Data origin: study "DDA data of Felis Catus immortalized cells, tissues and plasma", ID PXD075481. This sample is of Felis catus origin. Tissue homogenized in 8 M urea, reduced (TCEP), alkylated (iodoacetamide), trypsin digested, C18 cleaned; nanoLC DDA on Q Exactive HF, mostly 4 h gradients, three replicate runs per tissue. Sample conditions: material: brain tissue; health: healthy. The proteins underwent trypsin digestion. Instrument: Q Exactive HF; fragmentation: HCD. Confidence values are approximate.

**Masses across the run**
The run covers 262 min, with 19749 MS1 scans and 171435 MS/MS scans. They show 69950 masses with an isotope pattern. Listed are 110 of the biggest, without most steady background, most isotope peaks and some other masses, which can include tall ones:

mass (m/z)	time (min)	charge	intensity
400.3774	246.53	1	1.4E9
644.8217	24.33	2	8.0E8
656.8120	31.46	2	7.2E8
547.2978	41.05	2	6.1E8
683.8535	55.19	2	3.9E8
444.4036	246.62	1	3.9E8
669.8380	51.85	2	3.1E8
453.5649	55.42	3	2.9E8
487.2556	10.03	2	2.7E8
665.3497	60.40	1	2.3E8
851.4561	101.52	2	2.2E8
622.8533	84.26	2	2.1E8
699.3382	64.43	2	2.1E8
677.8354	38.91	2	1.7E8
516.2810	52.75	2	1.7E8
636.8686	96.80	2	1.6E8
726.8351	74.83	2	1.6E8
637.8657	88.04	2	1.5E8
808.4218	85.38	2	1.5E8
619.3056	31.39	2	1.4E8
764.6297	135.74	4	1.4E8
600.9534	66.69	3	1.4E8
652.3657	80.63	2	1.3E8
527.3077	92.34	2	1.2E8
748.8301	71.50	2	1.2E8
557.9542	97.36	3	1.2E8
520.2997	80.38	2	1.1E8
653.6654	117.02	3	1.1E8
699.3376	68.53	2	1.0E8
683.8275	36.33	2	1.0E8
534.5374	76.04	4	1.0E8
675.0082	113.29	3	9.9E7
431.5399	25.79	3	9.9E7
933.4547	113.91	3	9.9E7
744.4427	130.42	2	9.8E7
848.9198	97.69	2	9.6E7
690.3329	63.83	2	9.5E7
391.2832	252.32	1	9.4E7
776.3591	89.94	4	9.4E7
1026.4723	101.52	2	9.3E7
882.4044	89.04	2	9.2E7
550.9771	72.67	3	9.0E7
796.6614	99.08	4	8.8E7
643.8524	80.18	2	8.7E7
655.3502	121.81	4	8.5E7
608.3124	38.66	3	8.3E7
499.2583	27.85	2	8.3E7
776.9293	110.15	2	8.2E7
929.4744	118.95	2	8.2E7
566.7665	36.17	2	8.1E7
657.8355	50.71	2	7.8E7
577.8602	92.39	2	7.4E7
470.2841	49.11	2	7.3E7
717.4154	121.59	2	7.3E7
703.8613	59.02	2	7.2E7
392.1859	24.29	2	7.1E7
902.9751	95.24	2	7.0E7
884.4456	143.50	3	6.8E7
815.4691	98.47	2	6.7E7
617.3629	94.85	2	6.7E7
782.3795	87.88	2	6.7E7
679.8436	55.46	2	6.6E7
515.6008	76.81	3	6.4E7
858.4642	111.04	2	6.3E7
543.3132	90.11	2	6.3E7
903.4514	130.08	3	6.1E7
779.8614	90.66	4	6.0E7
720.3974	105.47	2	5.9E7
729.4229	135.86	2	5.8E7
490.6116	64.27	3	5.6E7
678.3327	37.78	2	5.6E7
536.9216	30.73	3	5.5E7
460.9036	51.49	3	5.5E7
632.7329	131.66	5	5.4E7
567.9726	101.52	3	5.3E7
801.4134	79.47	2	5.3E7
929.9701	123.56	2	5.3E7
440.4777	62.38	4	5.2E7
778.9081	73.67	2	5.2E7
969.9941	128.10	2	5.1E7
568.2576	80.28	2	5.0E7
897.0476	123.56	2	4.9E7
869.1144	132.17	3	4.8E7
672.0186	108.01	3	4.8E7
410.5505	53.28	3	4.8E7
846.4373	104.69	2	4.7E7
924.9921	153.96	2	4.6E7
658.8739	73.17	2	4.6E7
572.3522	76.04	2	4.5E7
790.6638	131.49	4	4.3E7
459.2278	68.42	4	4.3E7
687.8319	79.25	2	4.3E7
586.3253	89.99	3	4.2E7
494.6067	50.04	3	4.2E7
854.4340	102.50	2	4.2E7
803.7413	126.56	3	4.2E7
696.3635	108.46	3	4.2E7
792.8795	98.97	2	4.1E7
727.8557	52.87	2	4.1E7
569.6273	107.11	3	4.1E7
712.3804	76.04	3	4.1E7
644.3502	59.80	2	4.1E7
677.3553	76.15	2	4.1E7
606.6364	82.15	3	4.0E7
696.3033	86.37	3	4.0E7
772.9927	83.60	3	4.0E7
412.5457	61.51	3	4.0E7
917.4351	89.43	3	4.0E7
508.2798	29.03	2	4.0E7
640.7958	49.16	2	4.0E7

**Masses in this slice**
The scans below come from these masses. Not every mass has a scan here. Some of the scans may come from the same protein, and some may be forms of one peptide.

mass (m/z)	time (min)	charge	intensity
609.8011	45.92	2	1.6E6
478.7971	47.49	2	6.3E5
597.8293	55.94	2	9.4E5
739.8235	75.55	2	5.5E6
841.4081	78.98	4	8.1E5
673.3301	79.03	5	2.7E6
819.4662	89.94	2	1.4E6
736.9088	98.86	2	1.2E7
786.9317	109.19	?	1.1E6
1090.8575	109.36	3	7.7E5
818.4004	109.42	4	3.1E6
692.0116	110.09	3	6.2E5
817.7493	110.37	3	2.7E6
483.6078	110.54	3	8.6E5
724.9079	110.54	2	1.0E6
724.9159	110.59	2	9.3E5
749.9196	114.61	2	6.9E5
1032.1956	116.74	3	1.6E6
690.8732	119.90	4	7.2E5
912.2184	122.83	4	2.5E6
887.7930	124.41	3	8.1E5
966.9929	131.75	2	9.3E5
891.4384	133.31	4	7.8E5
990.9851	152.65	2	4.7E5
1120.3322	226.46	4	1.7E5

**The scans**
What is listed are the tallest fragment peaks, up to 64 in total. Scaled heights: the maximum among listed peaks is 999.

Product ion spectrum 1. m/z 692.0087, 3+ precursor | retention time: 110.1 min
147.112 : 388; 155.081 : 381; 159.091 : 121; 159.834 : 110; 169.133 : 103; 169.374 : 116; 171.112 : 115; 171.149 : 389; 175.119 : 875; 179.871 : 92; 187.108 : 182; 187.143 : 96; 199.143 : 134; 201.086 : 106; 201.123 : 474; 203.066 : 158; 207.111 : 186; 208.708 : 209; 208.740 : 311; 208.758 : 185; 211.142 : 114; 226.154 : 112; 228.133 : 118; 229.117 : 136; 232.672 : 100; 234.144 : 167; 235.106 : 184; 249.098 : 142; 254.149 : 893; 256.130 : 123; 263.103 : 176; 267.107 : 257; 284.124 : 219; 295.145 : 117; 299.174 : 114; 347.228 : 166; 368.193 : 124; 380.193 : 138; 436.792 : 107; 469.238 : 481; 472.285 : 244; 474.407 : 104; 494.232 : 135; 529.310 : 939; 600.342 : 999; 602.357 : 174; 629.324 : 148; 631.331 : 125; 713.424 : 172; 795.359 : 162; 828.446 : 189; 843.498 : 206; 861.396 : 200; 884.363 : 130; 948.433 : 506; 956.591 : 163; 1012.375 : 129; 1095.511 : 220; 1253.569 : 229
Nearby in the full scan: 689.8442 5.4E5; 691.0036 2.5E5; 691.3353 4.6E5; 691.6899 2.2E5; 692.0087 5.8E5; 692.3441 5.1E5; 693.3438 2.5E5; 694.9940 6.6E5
Hits:
  (+26)-LNNTPGVVSAFSTMMSVHR, 90%
Ion assignments: 175.119 (y1+) | 226.154 (a2+) | 254.149 (b2+) | 256.130 (int. TPG) | 368.193 (b3+) | 469.238 (b4+) | 629.324 (y5+) | 861.396 (y7+) | 948.433 (y8+) | 1095.511 (y9+) | 1253.569 (y11+)

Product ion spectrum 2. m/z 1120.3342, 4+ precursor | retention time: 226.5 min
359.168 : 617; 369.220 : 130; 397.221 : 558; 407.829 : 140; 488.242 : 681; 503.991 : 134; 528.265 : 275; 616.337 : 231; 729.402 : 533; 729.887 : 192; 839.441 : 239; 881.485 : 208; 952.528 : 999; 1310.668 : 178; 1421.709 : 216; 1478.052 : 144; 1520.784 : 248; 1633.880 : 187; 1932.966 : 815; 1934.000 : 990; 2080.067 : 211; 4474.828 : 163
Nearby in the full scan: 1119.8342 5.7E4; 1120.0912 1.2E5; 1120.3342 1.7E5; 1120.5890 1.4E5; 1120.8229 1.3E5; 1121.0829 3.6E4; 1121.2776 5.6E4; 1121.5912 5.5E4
Hits:
  LPLGVC(cam)AGIAPFNFPAMIPLWMFPMAIVC(cam)GNTFLLKPSER as its M+2 isotope, 85%
Ion assignments: 359.168 (int. PFN) | 397.221 (int. PLW) | 488.242 (y4+) | 616.337 (y5+) | 881.485 (b9+) | 952.528 (b10+) | 1310.668 (b13+) | 1421.709 (y12+) | 1520.784 (y13+) | 1633.880 (y14+) | 1932.966 (y17+) | 2080.067 (y18+)

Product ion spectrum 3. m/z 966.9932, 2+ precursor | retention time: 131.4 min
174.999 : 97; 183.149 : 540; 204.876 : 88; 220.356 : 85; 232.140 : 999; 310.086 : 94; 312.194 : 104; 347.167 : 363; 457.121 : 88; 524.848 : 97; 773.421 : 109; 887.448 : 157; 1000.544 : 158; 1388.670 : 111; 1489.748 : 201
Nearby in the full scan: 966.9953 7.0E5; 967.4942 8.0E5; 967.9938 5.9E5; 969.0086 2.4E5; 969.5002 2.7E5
Hits:
  FSPLTC(cam)NLINLLAEN(deam)GR, 90%
Ion assignments: 232.140 (y2+) | 312.194 (int. PLT) | 347.167 (y3+) | 773.421 (y7+) | 887.448 (y8+) | 1000.544 (y9+)

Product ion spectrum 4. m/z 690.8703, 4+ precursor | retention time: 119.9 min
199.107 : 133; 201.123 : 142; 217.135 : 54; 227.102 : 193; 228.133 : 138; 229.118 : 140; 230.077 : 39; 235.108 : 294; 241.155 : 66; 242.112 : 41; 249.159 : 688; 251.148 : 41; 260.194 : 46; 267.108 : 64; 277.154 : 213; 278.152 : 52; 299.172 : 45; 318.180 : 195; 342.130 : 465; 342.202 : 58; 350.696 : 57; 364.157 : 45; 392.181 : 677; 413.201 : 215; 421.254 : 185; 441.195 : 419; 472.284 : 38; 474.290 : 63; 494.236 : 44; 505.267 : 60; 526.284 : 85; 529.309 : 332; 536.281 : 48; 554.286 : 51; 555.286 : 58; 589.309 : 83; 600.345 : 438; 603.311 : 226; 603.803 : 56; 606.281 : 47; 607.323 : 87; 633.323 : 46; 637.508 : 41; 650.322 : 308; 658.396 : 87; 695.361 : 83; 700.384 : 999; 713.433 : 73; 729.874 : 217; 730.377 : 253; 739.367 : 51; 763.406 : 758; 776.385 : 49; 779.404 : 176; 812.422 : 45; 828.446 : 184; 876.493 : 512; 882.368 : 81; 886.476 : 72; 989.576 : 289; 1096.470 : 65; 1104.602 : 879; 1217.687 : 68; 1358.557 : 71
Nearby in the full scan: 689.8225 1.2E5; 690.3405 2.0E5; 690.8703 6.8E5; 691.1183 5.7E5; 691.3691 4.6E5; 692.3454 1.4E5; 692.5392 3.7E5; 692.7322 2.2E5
Hits:
  GLFISIHDQGHIASVLNAWPEDVIK as its M+1 isotope, 85%
Ion assignments: 260.194 (y2+) | 299.172 (int. LNA) | 318.180 (b3+) | 342.130 (int. PED) | 350.696 (y6++) | 441.195 (int. PEDV) | 474.290 (y4+) | 494.236 (int. IHDQ) | 536.281 (y9++) | 603.311 (b11++) | 695.361 (b13++) | 700.384 (y6+) | 729.874 (b14-H2O++) | 730.377 (b14-NH3++) | 779.404 (b15-H2O++) | 886.476 (y7+)

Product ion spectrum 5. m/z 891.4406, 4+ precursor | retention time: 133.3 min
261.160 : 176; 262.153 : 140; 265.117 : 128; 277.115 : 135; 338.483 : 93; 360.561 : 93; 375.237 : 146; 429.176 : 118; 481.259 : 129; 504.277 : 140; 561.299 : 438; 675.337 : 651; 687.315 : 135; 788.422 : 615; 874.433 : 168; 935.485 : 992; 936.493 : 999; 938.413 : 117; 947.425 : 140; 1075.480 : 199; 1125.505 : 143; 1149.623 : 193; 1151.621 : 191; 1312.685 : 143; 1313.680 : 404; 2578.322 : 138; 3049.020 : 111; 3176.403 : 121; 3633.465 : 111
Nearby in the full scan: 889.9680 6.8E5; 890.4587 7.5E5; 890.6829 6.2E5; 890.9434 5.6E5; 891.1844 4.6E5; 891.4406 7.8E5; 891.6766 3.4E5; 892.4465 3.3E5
Hits: no reliable match

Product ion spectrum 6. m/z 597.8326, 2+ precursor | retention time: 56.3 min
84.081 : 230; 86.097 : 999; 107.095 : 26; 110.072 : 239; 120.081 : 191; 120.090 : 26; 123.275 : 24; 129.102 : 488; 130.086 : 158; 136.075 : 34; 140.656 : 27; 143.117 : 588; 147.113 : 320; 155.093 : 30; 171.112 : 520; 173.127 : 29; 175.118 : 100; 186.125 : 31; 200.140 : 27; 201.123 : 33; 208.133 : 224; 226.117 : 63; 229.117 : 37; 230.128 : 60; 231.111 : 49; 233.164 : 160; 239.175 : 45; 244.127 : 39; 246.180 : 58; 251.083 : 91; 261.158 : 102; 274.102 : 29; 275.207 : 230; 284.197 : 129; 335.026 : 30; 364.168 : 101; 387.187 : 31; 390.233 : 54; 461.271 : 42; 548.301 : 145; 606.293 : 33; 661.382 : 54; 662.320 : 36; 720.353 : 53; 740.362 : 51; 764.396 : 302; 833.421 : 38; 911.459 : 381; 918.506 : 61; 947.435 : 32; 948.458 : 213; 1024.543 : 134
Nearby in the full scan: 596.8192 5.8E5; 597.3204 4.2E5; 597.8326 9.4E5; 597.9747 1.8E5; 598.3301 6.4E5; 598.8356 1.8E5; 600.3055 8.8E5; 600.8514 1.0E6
Hits:
  AVIFCLSADKK, 99%
Ion assignments: 84.081 (immonium K-NH3) | 86.097 (immonium L/I) | 120.081 (immonium F) | 129.102 (y1-H2O+) | 130.086 (y1-NH3+) | 143.117 (a2+) | 147.113 (y1+) | 171.112 (b2+) | 173.127 (int. LS-CO) | 201.123 (int. LS) | 233.164 (int. IF-CO) | 244.127 (int. DK) | 251.083 (int. FC) | 261.158 (int. IF) | 274.102 (int. SAD) | 275.207 (y2+) | 284.197 (b3+) | 364.168 (int. IFC) | 387.187 (int. LSAD) | 390.233 (y3+) | 461.271 (y4+) | 548.301 (y5+) | 661.382 (y6+) | 764.396 (y7+) | 911.459 (y8+) | 1024.543 (y9+)

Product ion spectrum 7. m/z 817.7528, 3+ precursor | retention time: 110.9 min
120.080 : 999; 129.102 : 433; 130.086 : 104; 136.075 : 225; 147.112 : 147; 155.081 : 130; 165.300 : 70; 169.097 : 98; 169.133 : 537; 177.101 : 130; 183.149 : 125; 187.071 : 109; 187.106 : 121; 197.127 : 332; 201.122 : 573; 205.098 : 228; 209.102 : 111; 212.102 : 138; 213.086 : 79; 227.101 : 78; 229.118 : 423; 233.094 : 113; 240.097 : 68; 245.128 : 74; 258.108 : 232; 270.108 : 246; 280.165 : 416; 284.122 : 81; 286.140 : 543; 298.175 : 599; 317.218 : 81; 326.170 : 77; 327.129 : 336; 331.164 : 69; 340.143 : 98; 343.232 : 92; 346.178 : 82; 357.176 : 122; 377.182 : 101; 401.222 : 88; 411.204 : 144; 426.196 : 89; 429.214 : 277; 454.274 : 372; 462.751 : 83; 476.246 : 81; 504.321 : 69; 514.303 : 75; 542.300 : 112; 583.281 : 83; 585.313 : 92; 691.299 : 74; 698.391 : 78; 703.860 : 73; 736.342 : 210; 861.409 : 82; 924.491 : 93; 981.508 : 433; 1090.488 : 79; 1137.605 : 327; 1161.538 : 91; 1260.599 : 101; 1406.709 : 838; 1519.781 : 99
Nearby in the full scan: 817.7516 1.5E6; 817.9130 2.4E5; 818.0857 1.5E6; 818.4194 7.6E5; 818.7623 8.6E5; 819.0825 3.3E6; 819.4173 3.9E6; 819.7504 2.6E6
Hits:
  VEGAFPVTMLPGDGVGPELMHAVK, 99%
Ion assignments: 120.080 (immonium F) | 129.102 (y1-H2O+) | 130.086 (y1-NH3+) | 147.112 (y1+) | 155.081 (int. PG) | 169.133 (int. PV-CO) | 187.071 (int. EG) | 197.127 (int. PV) | 201.122 (a2+) | 205.098 (int. TM-CO) | 209.102 (int. HA) | 227.101 (int. PE) | 229.118 (b2+) | 233.094 (int. TM) | 240.097 (int. EGA-H2O) | 245.128 (int. FP) | 258.108 (int. EGA) | 270.108 (int. PGD) | 280.165 (int. PVT-H2O) | 284.122 (int. GPE) | 286.140 (b3+) | 298.175 (int. PVT) | 317.218 (y3+) | 327.129 (int. PGDG) | 340.143 (int. MHA) | 346.178 (int. TML) | 357.176 (b4+) | 426.196 (int. PGDGV) | 429.214 (int. PVTM) | 454.274 (y4+) | 462.751 (y8++) | 542.300 (int. PVTML) | 583.281 (b6-H2O+) | 585.313 (y5+) | 698.391 (y6+) | 703.860 (y14++) | 924.491 (y8+) | 981.508 (y9+) | 1137.605 (y11+) | 1406.709 (y14+) | 1519.781 (y15+)

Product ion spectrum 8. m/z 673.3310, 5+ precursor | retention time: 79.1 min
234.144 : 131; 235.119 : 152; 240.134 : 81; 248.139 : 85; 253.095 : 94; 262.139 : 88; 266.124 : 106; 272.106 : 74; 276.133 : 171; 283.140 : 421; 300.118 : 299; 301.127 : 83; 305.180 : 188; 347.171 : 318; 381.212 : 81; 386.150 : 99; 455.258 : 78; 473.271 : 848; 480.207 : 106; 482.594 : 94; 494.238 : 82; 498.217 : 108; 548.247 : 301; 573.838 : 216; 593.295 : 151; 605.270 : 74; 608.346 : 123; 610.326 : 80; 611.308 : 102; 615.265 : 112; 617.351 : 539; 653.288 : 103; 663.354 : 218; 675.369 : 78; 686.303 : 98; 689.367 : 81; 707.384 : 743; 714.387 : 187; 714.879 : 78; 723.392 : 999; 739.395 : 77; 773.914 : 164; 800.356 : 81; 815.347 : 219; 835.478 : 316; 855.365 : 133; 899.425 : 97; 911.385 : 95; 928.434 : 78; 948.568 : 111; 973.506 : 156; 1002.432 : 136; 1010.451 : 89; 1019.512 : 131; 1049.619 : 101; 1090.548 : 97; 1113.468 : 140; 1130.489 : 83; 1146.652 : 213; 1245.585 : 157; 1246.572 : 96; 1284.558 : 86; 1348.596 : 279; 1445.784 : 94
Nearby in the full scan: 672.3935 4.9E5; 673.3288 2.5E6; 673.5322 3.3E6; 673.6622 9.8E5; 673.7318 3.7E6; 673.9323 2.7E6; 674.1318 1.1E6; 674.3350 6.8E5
Hits:
  AFQFVETHGEVCPANWTPDSPTIKPHPAASK, 99%
Ion assignments: 234.144 (y2+) | 235.119 (int. PH) | 240.134 (int. PAA) | 248.139 (int. FQ-CO) | 272.106 (int. CPA) | 276.133 (int. FQ) | 283.140 (int. PAN) | 300.118 (int. PDS) | 301.127 (int. NW) | 305.180 (y3+) | 347.171 (b3+) | 386.150 (int. CPAN) | 455.258 (y5-H2O+) | 473.271 (y5+) | 482.594 (y14+++) | 494.238 (b4+) | 498.217 (int. PDSPT) | 573.838 (y11++) | 593.295 (y6-NH3+) | 608.346 (y12-H2O++) | 610.326 (y6+) | 617.351 (y12++) | 689.367 (y7-H2O+) | 707.384 (y7+) | 714.387 (y14-H2O++) | 714.879 (y14-NH3++) | 723.392 (y14++) | 773.914 (y15++) | 835.478 (y8+) | 948.568 (y9+) | 1049.619 (y10+) | 1146.652 (y11+) | 1245.585 (b11+) | 1348.596 (b12+) | 1445.784 (y14+)

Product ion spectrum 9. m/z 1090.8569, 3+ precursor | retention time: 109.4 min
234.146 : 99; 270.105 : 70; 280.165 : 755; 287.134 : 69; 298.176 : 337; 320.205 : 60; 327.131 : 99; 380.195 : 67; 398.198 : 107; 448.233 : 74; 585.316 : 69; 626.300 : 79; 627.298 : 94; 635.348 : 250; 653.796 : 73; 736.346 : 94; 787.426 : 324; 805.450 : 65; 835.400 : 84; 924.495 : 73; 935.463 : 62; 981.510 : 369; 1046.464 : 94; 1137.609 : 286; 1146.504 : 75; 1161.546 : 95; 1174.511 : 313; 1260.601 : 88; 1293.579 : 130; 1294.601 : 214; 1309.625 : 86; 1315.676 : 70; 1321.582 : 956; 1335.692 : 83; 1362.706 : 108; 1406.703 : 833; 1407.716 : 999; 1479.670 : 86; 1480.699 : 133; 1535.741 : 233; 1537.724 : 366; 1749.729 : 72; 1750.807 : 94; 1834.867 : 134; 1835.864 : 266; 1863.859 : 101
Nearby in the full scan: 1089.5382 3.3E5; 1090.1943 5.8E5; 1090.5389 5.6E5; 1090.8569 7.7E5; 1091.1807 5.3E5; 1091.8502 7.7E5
Hits:
  SQAEDMRVEGAFPVTMLPGDGVGPELMHAVK as its M+2 isotope, 90%
Ion assignments: 270.105 (b3-NH3+) | 280.165 (int. PVT-H2O) | 287.134 (b3+) | 298.176 (int. PVT) | 327.131 (int. PGDG) | 585.316 (y5+) | 924.495 (y8+) | 981.510 (y9+) | 1137.609 (y11+) | 1174.511 (b11+) | 1293.579 (a12+) | 1321.582 (b12+) | 1406.703 (y14+) | 1407.716 (y14+ iso1)

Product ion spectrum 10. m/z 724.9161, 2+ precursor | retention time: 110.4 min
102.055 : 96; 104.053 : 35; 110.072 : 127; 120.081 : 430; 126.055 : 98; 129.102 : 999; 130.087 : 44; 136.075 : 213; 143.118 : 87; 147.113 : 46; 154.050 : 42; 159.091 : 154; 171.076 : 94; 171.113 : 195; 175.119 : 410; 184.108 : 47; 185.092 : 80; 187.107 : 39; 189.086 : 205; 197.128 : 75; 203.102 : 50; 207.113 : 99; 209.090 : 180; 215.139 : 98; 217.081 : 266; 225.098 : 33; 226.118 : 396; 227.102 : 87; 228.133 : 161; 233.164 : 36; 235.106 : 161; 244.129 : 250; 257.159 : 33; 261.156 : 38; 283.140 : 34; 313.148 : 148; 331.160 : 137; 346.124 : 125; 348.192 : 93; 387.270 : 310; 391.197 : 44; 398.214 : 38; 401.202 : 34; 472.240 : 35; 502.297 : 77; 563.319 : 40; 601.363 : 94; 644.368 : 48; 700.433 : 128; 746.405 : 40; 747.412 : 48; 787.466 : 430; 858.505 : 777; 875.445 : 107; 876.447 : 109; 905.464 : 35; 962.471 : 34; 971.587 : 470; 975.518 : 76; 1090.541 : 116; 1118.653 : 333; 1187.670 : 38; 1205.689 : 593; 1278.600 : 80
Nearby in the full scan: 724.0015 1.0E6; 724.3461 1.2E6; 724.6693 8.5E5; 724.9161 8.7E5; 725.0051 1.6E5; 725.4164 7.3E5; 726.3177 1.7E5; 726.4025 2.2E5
Hits:
  DKSFLASVVDIVR, 99%
Ion assignments: 120.081 (immonium F) | 175.119 (y1+) | 187.107 (int. SV) | 207.113 (int. SF-CO) | 226.118 (b2-H2O+) | 227.102 (b2-NH3+) | 235.106 (int. SF) | 244.129 (b2+) | 257.159 (y2-NH3+) | 313.148 (b3-H2O+) | 331.160 (b3+) | 348.192 (int. SFL) | 387.270 (y3+) | 401.202 (int. SVVD) | 502.297 (y4+) | 601.363 (y5+) | 700.433 (y6+) | 787.466 (y7+) | 858.505 (y8+) | 971.587 (y9+) | 1118.653 (y10+) | 1187.670 (y11-H2O+) | 1205.689 (y11+)

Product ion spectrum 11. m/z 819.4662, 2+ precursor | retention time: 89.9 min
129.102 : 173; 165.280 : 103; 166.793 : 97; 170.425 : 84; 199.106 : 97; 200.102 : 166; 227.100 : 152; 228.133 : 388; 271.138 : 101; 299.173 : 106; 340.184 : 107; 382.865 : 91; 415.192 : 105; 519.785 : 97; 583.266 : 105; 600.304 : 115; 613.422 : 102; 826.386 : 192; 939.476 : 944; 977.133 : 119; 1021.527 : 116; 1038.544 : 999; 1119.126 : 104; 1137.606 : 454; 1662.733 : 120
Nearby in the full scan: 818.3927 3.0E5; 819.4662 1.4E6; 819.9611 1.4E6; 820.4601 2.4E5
Hits:
  KDIENPEIVVQAAVL, 90%
Ion assignments: 200.102 (int. QA) | 227.100 (b2-NH3+) | 228.133 (int. VQ) | 271.138 (int. QAA) | 299.173 (int. VQA) | 340.184 (b3-NH3+) | 519.785 (b9++) | 583.266 (b5-NH3+) | 600.304 (b5+) | 826.386 (b7+) | 939.476 (b8+) | 1021.527 (b9-NH3+) | 1038.544 (b9+) | 1137.606 (b10+)

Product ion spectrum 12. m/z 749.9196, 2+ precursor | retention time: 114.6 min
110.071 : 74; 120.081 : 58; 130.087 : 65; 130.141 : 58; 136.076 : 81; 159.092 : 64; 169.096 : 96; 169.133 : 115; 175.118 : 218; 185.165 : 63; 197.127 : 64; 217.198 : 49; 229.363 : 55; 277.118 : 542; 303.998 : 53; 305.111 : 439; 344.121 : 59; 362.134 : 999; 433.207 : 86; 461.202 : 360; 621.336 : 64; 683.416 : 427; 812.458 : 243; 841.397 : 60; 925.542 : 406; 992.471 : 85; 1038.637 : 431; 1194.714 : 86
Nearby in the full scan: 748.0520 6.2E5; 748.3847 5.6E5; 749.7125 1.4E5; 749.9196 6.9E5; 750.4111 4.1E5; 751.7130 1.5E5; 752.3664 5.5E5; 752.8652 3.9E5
Hits:
  (+26)-DYGVLLEGPGIALR, 85%
Ion assignments: 136.076 (immonium Y) | 175.118 (y1+) | 277.118 (a2+) | 305.111 (b2+) | 344.121 (b3-H2O+) | 362.134 (b3+) | 433.207 (a4+) | 461.202 (b4+) | 683.416 (y7+) | 812.458 (y8+) | 925.542 (y9+) | 1038.637 (y10+) | 1194.714 (y12+)

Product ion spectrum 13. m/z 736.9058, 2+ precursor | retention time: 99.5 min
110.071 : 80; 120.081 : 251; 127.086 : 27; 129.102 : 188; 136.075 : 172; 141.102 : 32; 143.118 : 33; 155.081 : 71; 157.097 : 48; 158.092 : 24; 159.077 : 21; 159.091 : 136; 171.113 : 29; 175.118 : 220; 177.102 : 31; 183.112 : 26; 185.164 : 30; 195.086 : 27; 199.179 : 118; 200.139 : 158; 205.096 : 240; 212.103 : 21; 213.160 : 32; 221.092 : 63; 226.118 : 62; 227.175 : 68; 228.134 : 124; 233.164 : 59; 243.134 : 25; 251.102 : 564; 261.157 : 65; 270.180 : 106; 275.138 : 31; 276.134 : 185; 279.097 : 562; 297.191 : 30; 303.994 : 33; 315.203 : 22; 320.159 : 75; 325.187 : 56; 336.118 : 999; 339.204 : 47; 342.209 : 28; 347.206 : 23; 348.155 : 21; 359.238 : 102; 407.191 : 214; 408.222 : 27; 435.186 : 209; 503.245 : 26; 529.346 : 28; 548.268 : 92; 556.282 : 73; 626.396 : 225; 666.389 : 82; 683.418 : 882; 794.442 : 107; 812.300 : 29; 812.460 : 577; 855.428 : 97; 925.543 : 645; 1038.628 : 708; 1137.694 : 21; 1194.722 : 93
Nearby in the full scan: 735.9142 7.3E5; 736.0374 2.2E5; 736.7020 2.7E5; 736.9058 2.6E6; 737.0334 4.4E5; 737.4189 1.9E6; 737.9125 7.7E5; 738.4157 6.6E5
Against scan 12, this peptide measures about 26.03 Da lighter. The peaks in common include that scan's y1+, y7+, y8+, y9+, y10+ and y12+. Moved by the same mass: scan 12's b4+ to 435.186.
Hits:
  DYGVLLEGPGIALR, 99%
Ion assignments: 127.086 (int. GP-CO) | 129.102 (int. GV-CO) | 136.075 (immonium Y) | 143.118 (int. GI-CO) | 155.081 (int. GP) | 157.097 (int. GV) | 158.092 (y1-NH3+) | 171.113 (int. GI) | 175.118 (y1+) | 185.164 (int. VL-CO) | 199.179 (int. LL-CO) | 212.103 (int. GPG) | 213.160 (int. VL) | 221.092 (int. YG) | 227.175 (int. LL) | 243.134 (int. LE) | 251.102 (a2+) | 270.180 (int. GVL) | 279.097 (b2+) | 320.159 (int. YGV) | 325.187 (int. GPGI) | 336.118 (b3+) | 339.204 (int. PGIA) | 342.209 (y7++) | 359.238 (y3+) | 407.191 (a4+) | 435.186 (b4+) | 529.346 (y5+) | 548.268 (b5+) | 626.396 (y6+) | 666.389 (y7-NH3+) | 683.418 (y7+) | 794.442 (y8-H2O+) | 812.460 (y8+) | 925.543 (y9+) | 1038.628 (y10+) | 1137.694 (y11+) | 1194.722 (y12+)

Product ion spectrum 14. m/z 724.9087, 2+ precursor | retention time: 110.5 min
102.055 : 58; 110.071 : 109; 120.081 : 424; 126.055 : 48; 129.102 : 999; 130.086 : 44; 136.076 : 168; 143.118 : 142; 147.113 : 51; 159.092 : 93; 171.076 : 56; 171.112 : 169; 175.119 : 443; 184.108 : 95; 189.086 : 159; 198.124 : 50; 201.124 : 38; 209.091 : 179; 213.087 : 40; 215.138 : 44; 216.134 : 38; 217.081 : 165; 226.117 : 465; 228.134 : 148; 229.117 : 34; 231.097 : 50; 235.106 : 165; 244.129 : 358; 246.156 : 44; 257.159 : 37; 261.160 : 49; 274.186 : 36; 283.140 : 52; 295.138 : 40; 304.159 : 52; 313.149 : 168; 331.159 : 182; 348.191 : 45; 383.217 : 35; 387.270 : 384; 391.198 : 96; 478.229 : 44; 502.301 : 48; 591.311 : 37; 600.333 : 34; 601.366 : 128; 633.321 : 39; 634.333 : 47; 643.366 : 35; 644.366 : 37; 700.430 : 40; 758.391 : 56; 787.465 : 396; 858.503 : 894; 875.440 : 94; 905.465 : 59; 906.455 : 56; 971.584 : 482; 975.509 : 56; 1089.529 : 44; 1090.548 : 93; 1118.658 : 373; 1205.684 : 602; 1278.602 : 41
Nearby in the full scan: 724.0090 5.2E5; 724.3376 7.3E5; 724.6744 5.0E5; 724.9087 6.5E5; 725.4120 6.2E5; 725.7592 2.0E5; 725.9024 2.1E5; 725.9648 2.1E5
Same precursor as scan 10 and at about the same time. The peaks in common include scan 10's y4+, y5+, y6+, y7+, y8+, y9+, y10+ and y11+.
Hits:
  DKSFLASVVDIVR, 99%
Ion assignments: 120.081 (immonium F) | 175.119 (y1+) | 201.124 (int. DI-CO) | 216.134 (a2+) | 226.117 (b2-H2O+) | 229.117 (int. DI) | 235.106 (int. SF) | 244.129 (b2+) | 257.159 (y2-NH3+) | 261.160 (int. FL) | 274.186 (y2+) | 313.149 (b3-H2O+) | 331.159 (b3+) | 348.191 (int. SFL) | 387.270 (y3+) | 478.229 (b4+) | 502.301 (y4+) | 591.311 (b5+) | 601.366 (y5+) | 700.430 (y6+) | 787.465 (y7+) | 858.503 (y8+) | 971.584 (y9+) | 1118.658 (y10+) | 1205.684 (y11+)

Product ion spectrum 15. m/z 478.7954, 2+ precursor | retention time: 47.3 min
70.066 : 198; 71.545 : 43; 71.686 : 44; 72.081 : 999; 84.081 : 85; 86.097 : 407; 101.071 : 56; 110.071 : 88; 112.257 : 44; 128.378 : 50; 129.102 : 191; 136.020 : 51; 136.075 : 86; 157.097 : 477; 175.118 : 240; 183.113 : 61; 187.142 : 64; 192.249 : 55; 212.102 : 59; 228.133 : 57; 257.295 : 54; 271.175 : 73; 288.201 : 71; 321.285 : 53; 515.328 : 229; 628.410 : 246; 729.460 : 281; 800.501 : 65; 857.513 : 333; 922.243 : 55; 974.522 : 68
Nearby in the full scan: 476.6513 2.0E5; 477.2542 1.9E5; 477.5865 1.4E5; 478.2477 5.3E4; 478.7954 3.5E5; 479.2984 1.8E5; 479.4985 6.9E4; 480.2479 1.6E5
Hits:
  VGATLQVLR, 99%
Ion assignments: 72.081 (immonium V) | 86.097 (immonium L/I) | 101.071 (immonium Q) | 129.102 (a2+) | 157.097 (b2+) | 175.118 (y1+) | 228.133 (b3+) | 271.175 (y2-NH3+) | 288.201 (y2+) | 515.328 (y4+) | 628.410 (y5+) | 729.460 (y6+) | 800.501 (y7+) | 857.513 (y8+)

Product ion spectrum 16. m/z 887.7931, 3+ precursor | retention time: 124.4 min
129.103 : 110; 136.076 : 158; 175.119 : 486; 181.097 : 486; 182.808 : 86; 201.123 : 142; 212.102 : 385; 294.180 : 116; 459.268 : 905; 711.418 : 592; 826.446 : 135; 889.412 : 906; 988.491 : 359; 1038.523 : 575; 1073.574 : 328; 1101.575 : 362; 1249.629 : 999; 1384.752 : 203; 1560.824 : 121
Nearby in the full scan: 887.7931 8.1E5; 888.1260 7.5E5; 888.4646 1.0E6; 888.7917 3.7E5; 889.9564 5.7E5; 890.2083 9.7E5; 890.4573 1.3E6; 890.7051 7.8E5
Hits:
  FRENVQDVLPTLPNPDDYFLLR, 90%
Ion assignments: 136.076 (immonium Y) | 175.119 (y1+) | 212.102 (int. PN) | 711.418 (y5+) | 826.446 (y6+) | 889.412 (b7+) | 988.491 (b8+) | 1038.523 (y8+) | 1073.574 (a9+) | 1101.575 (b9+) | 1249.629 (y10+) | 1560.824 (y13+)

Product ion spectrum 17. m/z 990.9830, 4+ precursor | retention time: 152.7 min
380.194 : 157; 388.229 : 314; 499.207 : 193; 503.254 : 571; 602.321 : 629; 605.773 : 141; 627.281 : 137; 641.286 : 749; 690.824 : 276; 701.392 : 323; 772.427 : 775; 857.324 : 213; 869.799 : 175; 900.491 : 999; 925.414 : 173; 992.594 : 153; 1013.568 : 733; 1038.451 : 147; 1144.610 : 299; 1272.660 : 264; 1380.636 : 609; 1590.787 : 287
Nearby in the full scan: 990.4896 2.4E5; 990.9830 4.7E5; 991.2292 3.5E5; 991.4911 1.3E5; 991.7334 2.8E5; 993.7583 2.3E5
Hits:
  KQAEEDSHLDGAVPIPAASGN(deam)GADDLQQMIQAVVDNVR as its M+1 isotope, 60%
  KQAEEDSHLDGAVPIPAASGNGADDLQQMIQAVVDNVR as its M+2 isotope, 25%
Deamidation and a 13C precursor both add about 1 Da.
Ion assignments for the first candidate: 388.229 (y3+) | 503.254 (y4+) | 602.321 (y5+) | 605.773 (b11++) | 641.286 (b12++) | 690.824 (b13++) | 701.392 (y6+) | 772.427 (y7+) | 900.491 (y8+) | 925.414 (b8+) | 1013.568 (y9+) | 1144.610 (y10+) | 1272.660 (y11+) | 1380.636 (b13+) | 1590.787 (b15+)

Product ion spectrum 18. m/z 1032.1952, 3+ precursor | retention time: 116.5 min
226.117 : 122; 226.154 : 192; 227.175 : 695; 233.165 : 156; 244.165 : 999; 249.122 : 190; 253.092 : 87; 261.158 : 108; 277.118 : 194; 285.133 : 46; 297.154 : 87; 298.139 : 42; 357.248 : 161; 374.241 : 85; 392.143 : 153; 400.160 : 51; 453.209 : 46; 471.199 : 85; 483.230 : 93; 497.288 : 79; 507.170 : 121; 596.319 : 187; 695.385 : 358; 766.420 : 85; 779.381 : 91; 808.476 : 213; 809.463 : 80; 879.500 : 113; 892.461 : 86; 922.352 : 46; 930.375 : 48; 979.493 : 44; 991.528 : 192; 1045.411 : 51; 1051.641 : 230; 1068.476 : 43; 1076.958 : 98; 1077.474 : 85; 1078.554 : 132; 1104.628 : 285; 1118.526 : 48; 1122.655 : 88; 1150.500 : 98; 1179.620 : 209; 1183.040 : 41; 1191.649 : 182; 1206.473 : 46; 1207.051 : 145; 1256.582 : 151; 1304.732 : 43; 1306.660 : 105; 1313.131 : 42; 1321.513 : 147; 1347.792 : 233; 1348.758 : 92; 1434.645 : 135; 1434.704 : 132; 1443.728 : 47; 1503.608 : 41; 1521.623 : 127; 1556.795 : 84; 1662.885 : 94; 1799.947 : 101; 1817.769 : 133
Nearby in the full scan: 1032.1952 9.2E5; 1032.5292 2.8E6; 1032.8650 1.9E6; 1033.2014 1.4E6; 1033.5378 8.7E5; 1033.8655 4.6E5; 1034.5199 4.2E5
Hits:
  IIFEDDQCLAFHDISPQAPTHFLVIPK, 90%
Ion assignments: 226.154 (y2-H2O+) | 227.175 (b2+) | 244.165 (y2+) | 297.154 (int. PQA) | 357.248 (y3+) | 374.241 (b3+) | 392.143 (int. FED) | 400.160 (int. FHD) | 453.209 (int. HDIS) | 471.199 (int. AFHD) | 483.230 (int. PTHF) | 497.288 (int. HFLV) | 507.170 (int. FEDD) | 596.319 (int. PTHFL) | 695.385 (int. PTHFLV) | 1051.641 (y9+) | 1077.474 (b9+) | 1122.655 (y10+) | 1347.792 (y12+) | 1434.704 (y25++) | 1799.947 (y16+)

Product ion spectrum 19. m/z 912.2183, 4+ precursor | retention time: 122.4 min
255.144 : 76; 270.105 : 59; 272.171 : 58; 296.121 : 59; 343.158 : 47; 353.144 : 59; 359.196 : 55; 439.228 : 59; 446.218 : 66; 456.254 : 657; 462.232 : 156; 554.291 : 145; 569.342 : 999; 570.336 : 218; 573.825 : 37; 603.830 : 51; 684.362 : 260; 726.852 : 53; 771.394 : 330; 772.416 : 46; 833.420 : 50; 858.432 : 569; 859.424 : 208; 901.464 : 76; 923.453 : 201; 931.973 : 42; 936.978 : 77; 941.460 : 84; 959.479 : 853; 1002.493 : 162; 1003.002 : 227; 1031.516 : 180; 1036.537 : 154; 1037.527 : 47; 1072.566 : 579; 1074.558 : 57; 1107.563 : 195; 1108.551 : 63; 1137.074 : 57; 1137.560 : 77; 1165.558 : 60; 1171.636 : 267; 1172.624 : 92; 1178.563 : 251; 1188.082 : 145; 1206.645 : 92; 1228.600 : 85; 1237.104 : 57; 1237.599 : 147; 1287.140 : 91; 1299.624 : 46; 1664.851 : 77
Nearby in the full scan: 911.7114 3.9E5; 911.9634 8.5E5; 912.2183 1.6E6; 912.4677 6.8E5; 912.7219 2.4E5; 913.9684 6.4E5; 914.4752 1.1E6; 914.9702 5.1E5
Hits:
  KIHSQEEALAVMDVLHAMGPDTVVITSSDLPSPR as its M+2 isotope, 99%
Ion assignments: 255.144 (y2-NH3+) | 270.105 (int. GPD) | 272.171 (y2+) | 439.228 (y4-NH3+) | 456.254 (y4+) | 462.232 (b8++) | 554.291 (b10++) | 569.342 (y5+) | 603.830 (b11++) | 684.362 (y6+) | 726.852 (b13++) | 771.394 (y7+) | 858.432 (y8+) | 901.464 (b16++) | 923.453 (b8+) | 936.978 (b17++) | 941.460 (y9-H2O+) | 959.479 (y9+) | 1002.493 (b18++) | 1003.002 (b18++ iso1) | 1036.537 (b9+) | 1072.566 (y10+) | 1107.563 (b10+) | 1137.074 (b21++) | 1171.636 (y11+) | 1178.563 (b22-H2O++) | 1206.645 (b11+) | 1228.600 (b23-NH3++) | 1237.104 (b23++) | 1237.599 (b23++ iso1) | 1664.851 (b15+)

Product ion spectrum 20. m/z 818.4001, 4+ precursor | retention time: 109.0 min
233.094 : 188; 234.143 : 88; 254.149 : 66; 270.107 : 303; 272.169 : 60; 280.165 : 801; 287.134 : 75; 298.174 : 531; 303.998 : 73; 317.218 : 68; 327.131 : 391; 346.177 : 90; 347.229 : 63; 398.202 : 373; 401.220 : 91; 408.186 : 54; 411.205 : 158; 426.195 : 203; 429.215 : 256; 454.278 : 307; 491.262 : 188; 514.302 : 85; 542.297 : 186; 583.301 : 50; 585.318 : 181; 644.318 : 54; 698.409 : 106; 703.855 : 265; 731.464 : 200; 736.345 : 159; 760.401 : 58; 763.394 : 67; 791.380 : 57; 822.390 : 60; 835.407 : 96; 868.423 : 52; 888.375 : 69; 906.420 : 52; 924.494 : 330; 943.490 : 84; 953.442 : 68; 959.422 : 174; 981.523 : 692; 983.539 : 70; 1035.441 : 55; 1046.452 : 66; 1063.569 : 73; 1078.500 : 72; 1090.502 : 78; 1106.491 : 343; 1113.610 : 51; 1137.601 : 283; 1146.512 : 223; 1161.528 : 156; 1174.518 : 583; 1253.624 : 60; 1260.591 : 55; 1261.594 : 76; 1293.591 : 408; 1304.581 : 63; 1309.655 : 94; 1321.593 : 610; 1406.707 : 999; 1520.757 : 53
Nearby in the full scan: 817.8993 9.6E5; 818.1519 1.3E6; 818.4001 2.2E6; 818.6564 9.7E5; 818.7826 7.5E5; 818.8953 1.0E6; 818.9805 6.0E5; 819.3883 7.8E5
Hits:
  SQAEDMRVEGAFPVTMLPGDGVGPELMHAVK as its M+2 isotope, 90%
Ion assignments: 233.094 (int. TM) | 254.149 (int. VGP) | 270.107 (b3-NH3+) | 280.165 (int. PVT-H2O) | 287.134 (b3+) | 298.174 (int. PVT) | 317.218 (y3+) | 327.131 (int. PGDG) | 346.177 (int. TML) | 426.195 (int. PGDGV) | 429.215 (int. PVTM) | 454.278 (y4+) | 491.262 (y9++) | 542.297 (int. PVTML) | 585.318 (y5+) | 698.409 (y6+) | 703.855 (y14++) | 760.401 (y15++) | 924.494 (y8+) | 981.523 (y9+) | 1046.452 (b9+) | 1063.569 (y10-NH3+) | 1137.601 (y11+) | 1146.512 (a11+) | 1174.518 (b11+) | 1293.591 (a12+) | 1309.655 (y13+) | 1321.593 (b12+) | 1406.707 (y14+)

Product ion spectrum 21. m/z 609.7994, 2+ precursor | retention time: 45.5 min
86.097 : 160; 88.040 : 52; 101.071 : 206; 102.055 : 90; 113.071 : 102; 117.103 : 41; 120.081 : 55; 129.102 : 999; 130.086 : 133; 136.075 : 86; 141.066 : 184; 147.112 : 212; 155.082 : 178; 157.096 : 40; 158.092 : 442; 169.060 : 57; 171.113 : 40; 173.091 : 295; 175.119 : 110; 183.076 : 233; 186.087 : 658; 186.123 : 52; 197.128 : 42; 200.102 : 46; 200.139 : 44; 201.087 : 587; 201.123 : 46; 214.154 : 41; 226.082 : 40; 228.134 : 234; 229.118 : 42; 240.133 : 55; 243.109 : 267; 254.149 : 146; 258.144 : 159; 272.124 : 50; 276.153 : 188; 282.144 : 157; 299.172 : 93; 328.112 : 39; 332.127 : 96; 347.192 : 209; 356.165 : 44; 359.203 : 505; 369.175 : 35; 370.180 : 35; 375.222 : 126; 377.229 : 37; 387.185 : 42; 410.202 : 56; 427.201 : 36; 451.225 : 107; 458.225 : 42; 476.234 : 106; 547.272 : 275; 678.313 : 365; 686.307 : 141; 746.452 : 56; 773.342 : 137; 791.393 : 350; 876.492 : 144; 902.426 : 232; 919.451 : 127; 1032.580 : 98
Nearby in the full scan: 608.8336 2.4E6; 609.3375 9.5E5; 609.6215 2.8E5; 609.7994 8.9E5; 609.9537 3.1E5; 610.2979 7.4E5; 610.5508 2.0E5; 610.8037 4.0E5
Hits:
  EAVQLMAEAEK, 99%
Ion assignments: 86.097 (immonium L/I) | 101.071 (immonium Q) | 102.055 (a1+) | 129.102 (y1-H2O+) | 130.086 (y1-NH3+) | 147.112 (y1+) | 171.113 (int. AV) | 173.091 (a2+) | 183.076 (b2-H2O+) | 200.139 (int. VQ-CO) | 201.087 (b2+) | 228.134 (int. VQ) | 258.144 (y2-H2O+) | 272.124 (int. AEA) | 276.153 (y2+) | 282.144 (b3-H2O+) | 299.172 (int. AVQ) | 332.127 (int. MAE) | 347.192 (y3+) | 410.202 (b4-H2O+) | 451.225 (y8-H2O++) | 458.225 (y4-H2O+) | 476.234 (y4+) | 547.272 (y5+) | 678.313 (y6+) | 791.393 (y7+) | 902.426 (y8-NH3+) | 919.451 (y8+)

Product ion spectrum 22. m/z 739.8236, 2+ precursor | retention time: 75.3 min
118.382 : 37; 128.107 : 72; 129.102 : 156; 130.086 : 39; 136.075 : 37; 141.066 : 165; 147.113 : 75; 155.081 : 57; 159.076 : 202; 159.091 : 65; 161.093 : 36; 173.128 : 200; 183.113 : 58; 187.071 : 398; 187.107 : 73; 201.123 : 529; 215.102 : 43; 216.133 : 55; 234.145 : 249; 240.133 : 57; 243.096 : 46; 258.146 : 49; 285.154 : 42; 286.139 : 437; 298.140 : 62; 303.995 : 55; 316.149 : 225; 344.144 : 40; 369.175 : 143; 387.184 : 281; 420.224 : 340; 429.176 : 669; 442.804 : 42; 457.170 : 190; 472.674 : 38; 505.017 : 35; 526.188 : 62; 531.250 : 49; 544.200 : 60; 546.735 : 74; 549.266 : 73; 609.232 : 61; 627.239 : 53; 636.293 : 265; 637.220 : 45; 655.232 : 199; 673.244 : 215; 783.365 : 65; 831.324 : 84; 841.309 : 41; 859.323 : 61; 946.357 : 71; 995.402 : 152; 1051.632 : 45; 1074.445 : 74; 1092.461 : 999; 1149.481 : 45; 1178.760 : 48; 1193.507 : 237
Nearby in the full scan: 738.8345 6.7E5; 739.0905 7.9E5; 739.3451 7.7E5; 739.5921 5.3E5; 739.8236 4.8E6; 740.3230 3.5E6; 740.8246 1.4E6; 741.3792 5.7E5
Hits:
  DAVTENC(cam)VQGEEK, 90%
Ion assignments: 129.102 (y1-H2O+) | 130.086 (y1-NH3+) | 147.113 (y1+) | 159.076 (a2+) | 187.071 (b2+) | 258.146 (a3+) | 285.154 (int. VQG) | 286.139 (b3+) | 369.175 (b4-H2O+) | 387.184 (b4+) | 546.735 (y9++) | 1074.445 (b10+) | 1092.461 (y9+) | 1193.507 (y10+)

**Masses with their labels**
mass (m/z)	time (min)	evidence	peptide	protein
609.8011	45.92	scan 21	EAVQLMAEAEK	NAPB
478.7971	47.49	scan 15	VGATLQVLR	ARHGAP1
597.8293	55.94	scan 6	AVIFCLSADKK	DSTN
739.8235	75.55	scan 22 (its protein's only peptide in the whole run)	DAVTENC(cam)VQGEEK	CHRM2 (rests on one peptide)
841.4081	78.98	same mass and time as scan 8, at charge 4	AFQFVETHGEVCPANWTPDSPTIKPHPAASK	PRDX3
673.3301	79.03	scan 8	AFQFVETHGEVCPANWTPDSPTIKPHPAASK	PRDX3
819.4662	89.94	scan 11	KDIENPEIVVQAAVL	PDXK
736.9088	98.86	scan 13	DYGVLLEGPGIALR	PRDX3
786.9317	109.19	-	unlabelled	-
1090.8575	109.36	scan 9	SQAEDMRVEGAFPVTMLPGDGVGPELMHAVK as its M+2 isotope	IDH3B
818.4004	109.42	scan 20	SQAEDMRVEGAFPVTMLPGDGVGPELMHAVK as its M+2 isotope	IDH3B
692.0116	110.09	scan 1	(+26)-LNNTPGVVSAFSTMMSVHR	ATP5PO
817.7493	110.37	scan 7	VEGAFPVTMLPGDGVGPELMHAVK	IDH3B
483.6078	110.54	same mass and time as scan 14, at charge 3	DKSFLASVVDIVR	PDXK
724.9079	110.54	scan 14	DKSFLASVVDIVR	PDXK
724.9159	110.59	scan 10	DKSFLASVVDIVR	PDXK
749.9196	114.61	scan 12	(+26)-DYGVLLEGPGIALR	PRDX3
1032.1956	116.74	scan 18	IIFEDDQCLAFHDISPQAPTHFLVIPK	HINT1
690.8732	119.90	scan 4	GLFISIHDQGHIASVLNAWPEDVIK as its M+1 isotope	ME1
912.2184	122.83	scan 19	KIHSQEEALAVMDVLHAMGPDTVVITSSDLPSPR as its M+2 isotope	PDXK
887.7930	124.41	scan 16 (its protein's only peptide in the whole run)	FRENVQDVLPTLPNPDDYFLLR	SEC14L2 (rests on one peptide)
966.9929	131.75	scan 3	FSPLTC(cam)NLINLLAEN(deam)GR	ATP5PO
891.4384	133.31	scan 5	unlabelled	-
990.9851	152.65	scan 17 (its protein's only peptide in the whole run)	KQAEEDSHLDGAVPIPAASGN(deam)GADDLQQMIQAVVDNVR as its M+1 isotope (uncertain)	OTUD1 (rests on one peptide)
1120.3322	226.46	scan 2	LPLGVC(cam)AGIAPFNFPAMIPLWMFPMAIVC(cam)GNTFLLKPSER as its M+2 isotope	ALDH6A1

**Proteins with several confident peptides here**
- Scans 1 and 3: 2 peptides of ATP synthase peripheral stalk subunit OSCP, mitochondrial (ATP5PO, A0ABI7YNG7). These scans cover residues 101-136 of its 214 residues.
- Scans 7, 9 and 20: 2 peptides of Isocitrate dehydrogenase [NAD] subunit, mitochondrial (IDH3B, A0ABI7Z059). These scans cover residues 38-68 of its 385 residues.
- Scans 8, 12 and 13: 2 peptides of Thioredoxin-dependent peroxide reductase, mitochondrial (PRDX3, A0ABI7WRS3). These scans cover residues 172-185 and 219-249 of its 257 residues.
- Scans 10, 11, 14 and 19: 3 peptides of Pyridoxal kinase (PDXK, A0ABI7XNQ4). These scans cover residues 87-99, 161-194 and 298-312 of its 312 residues.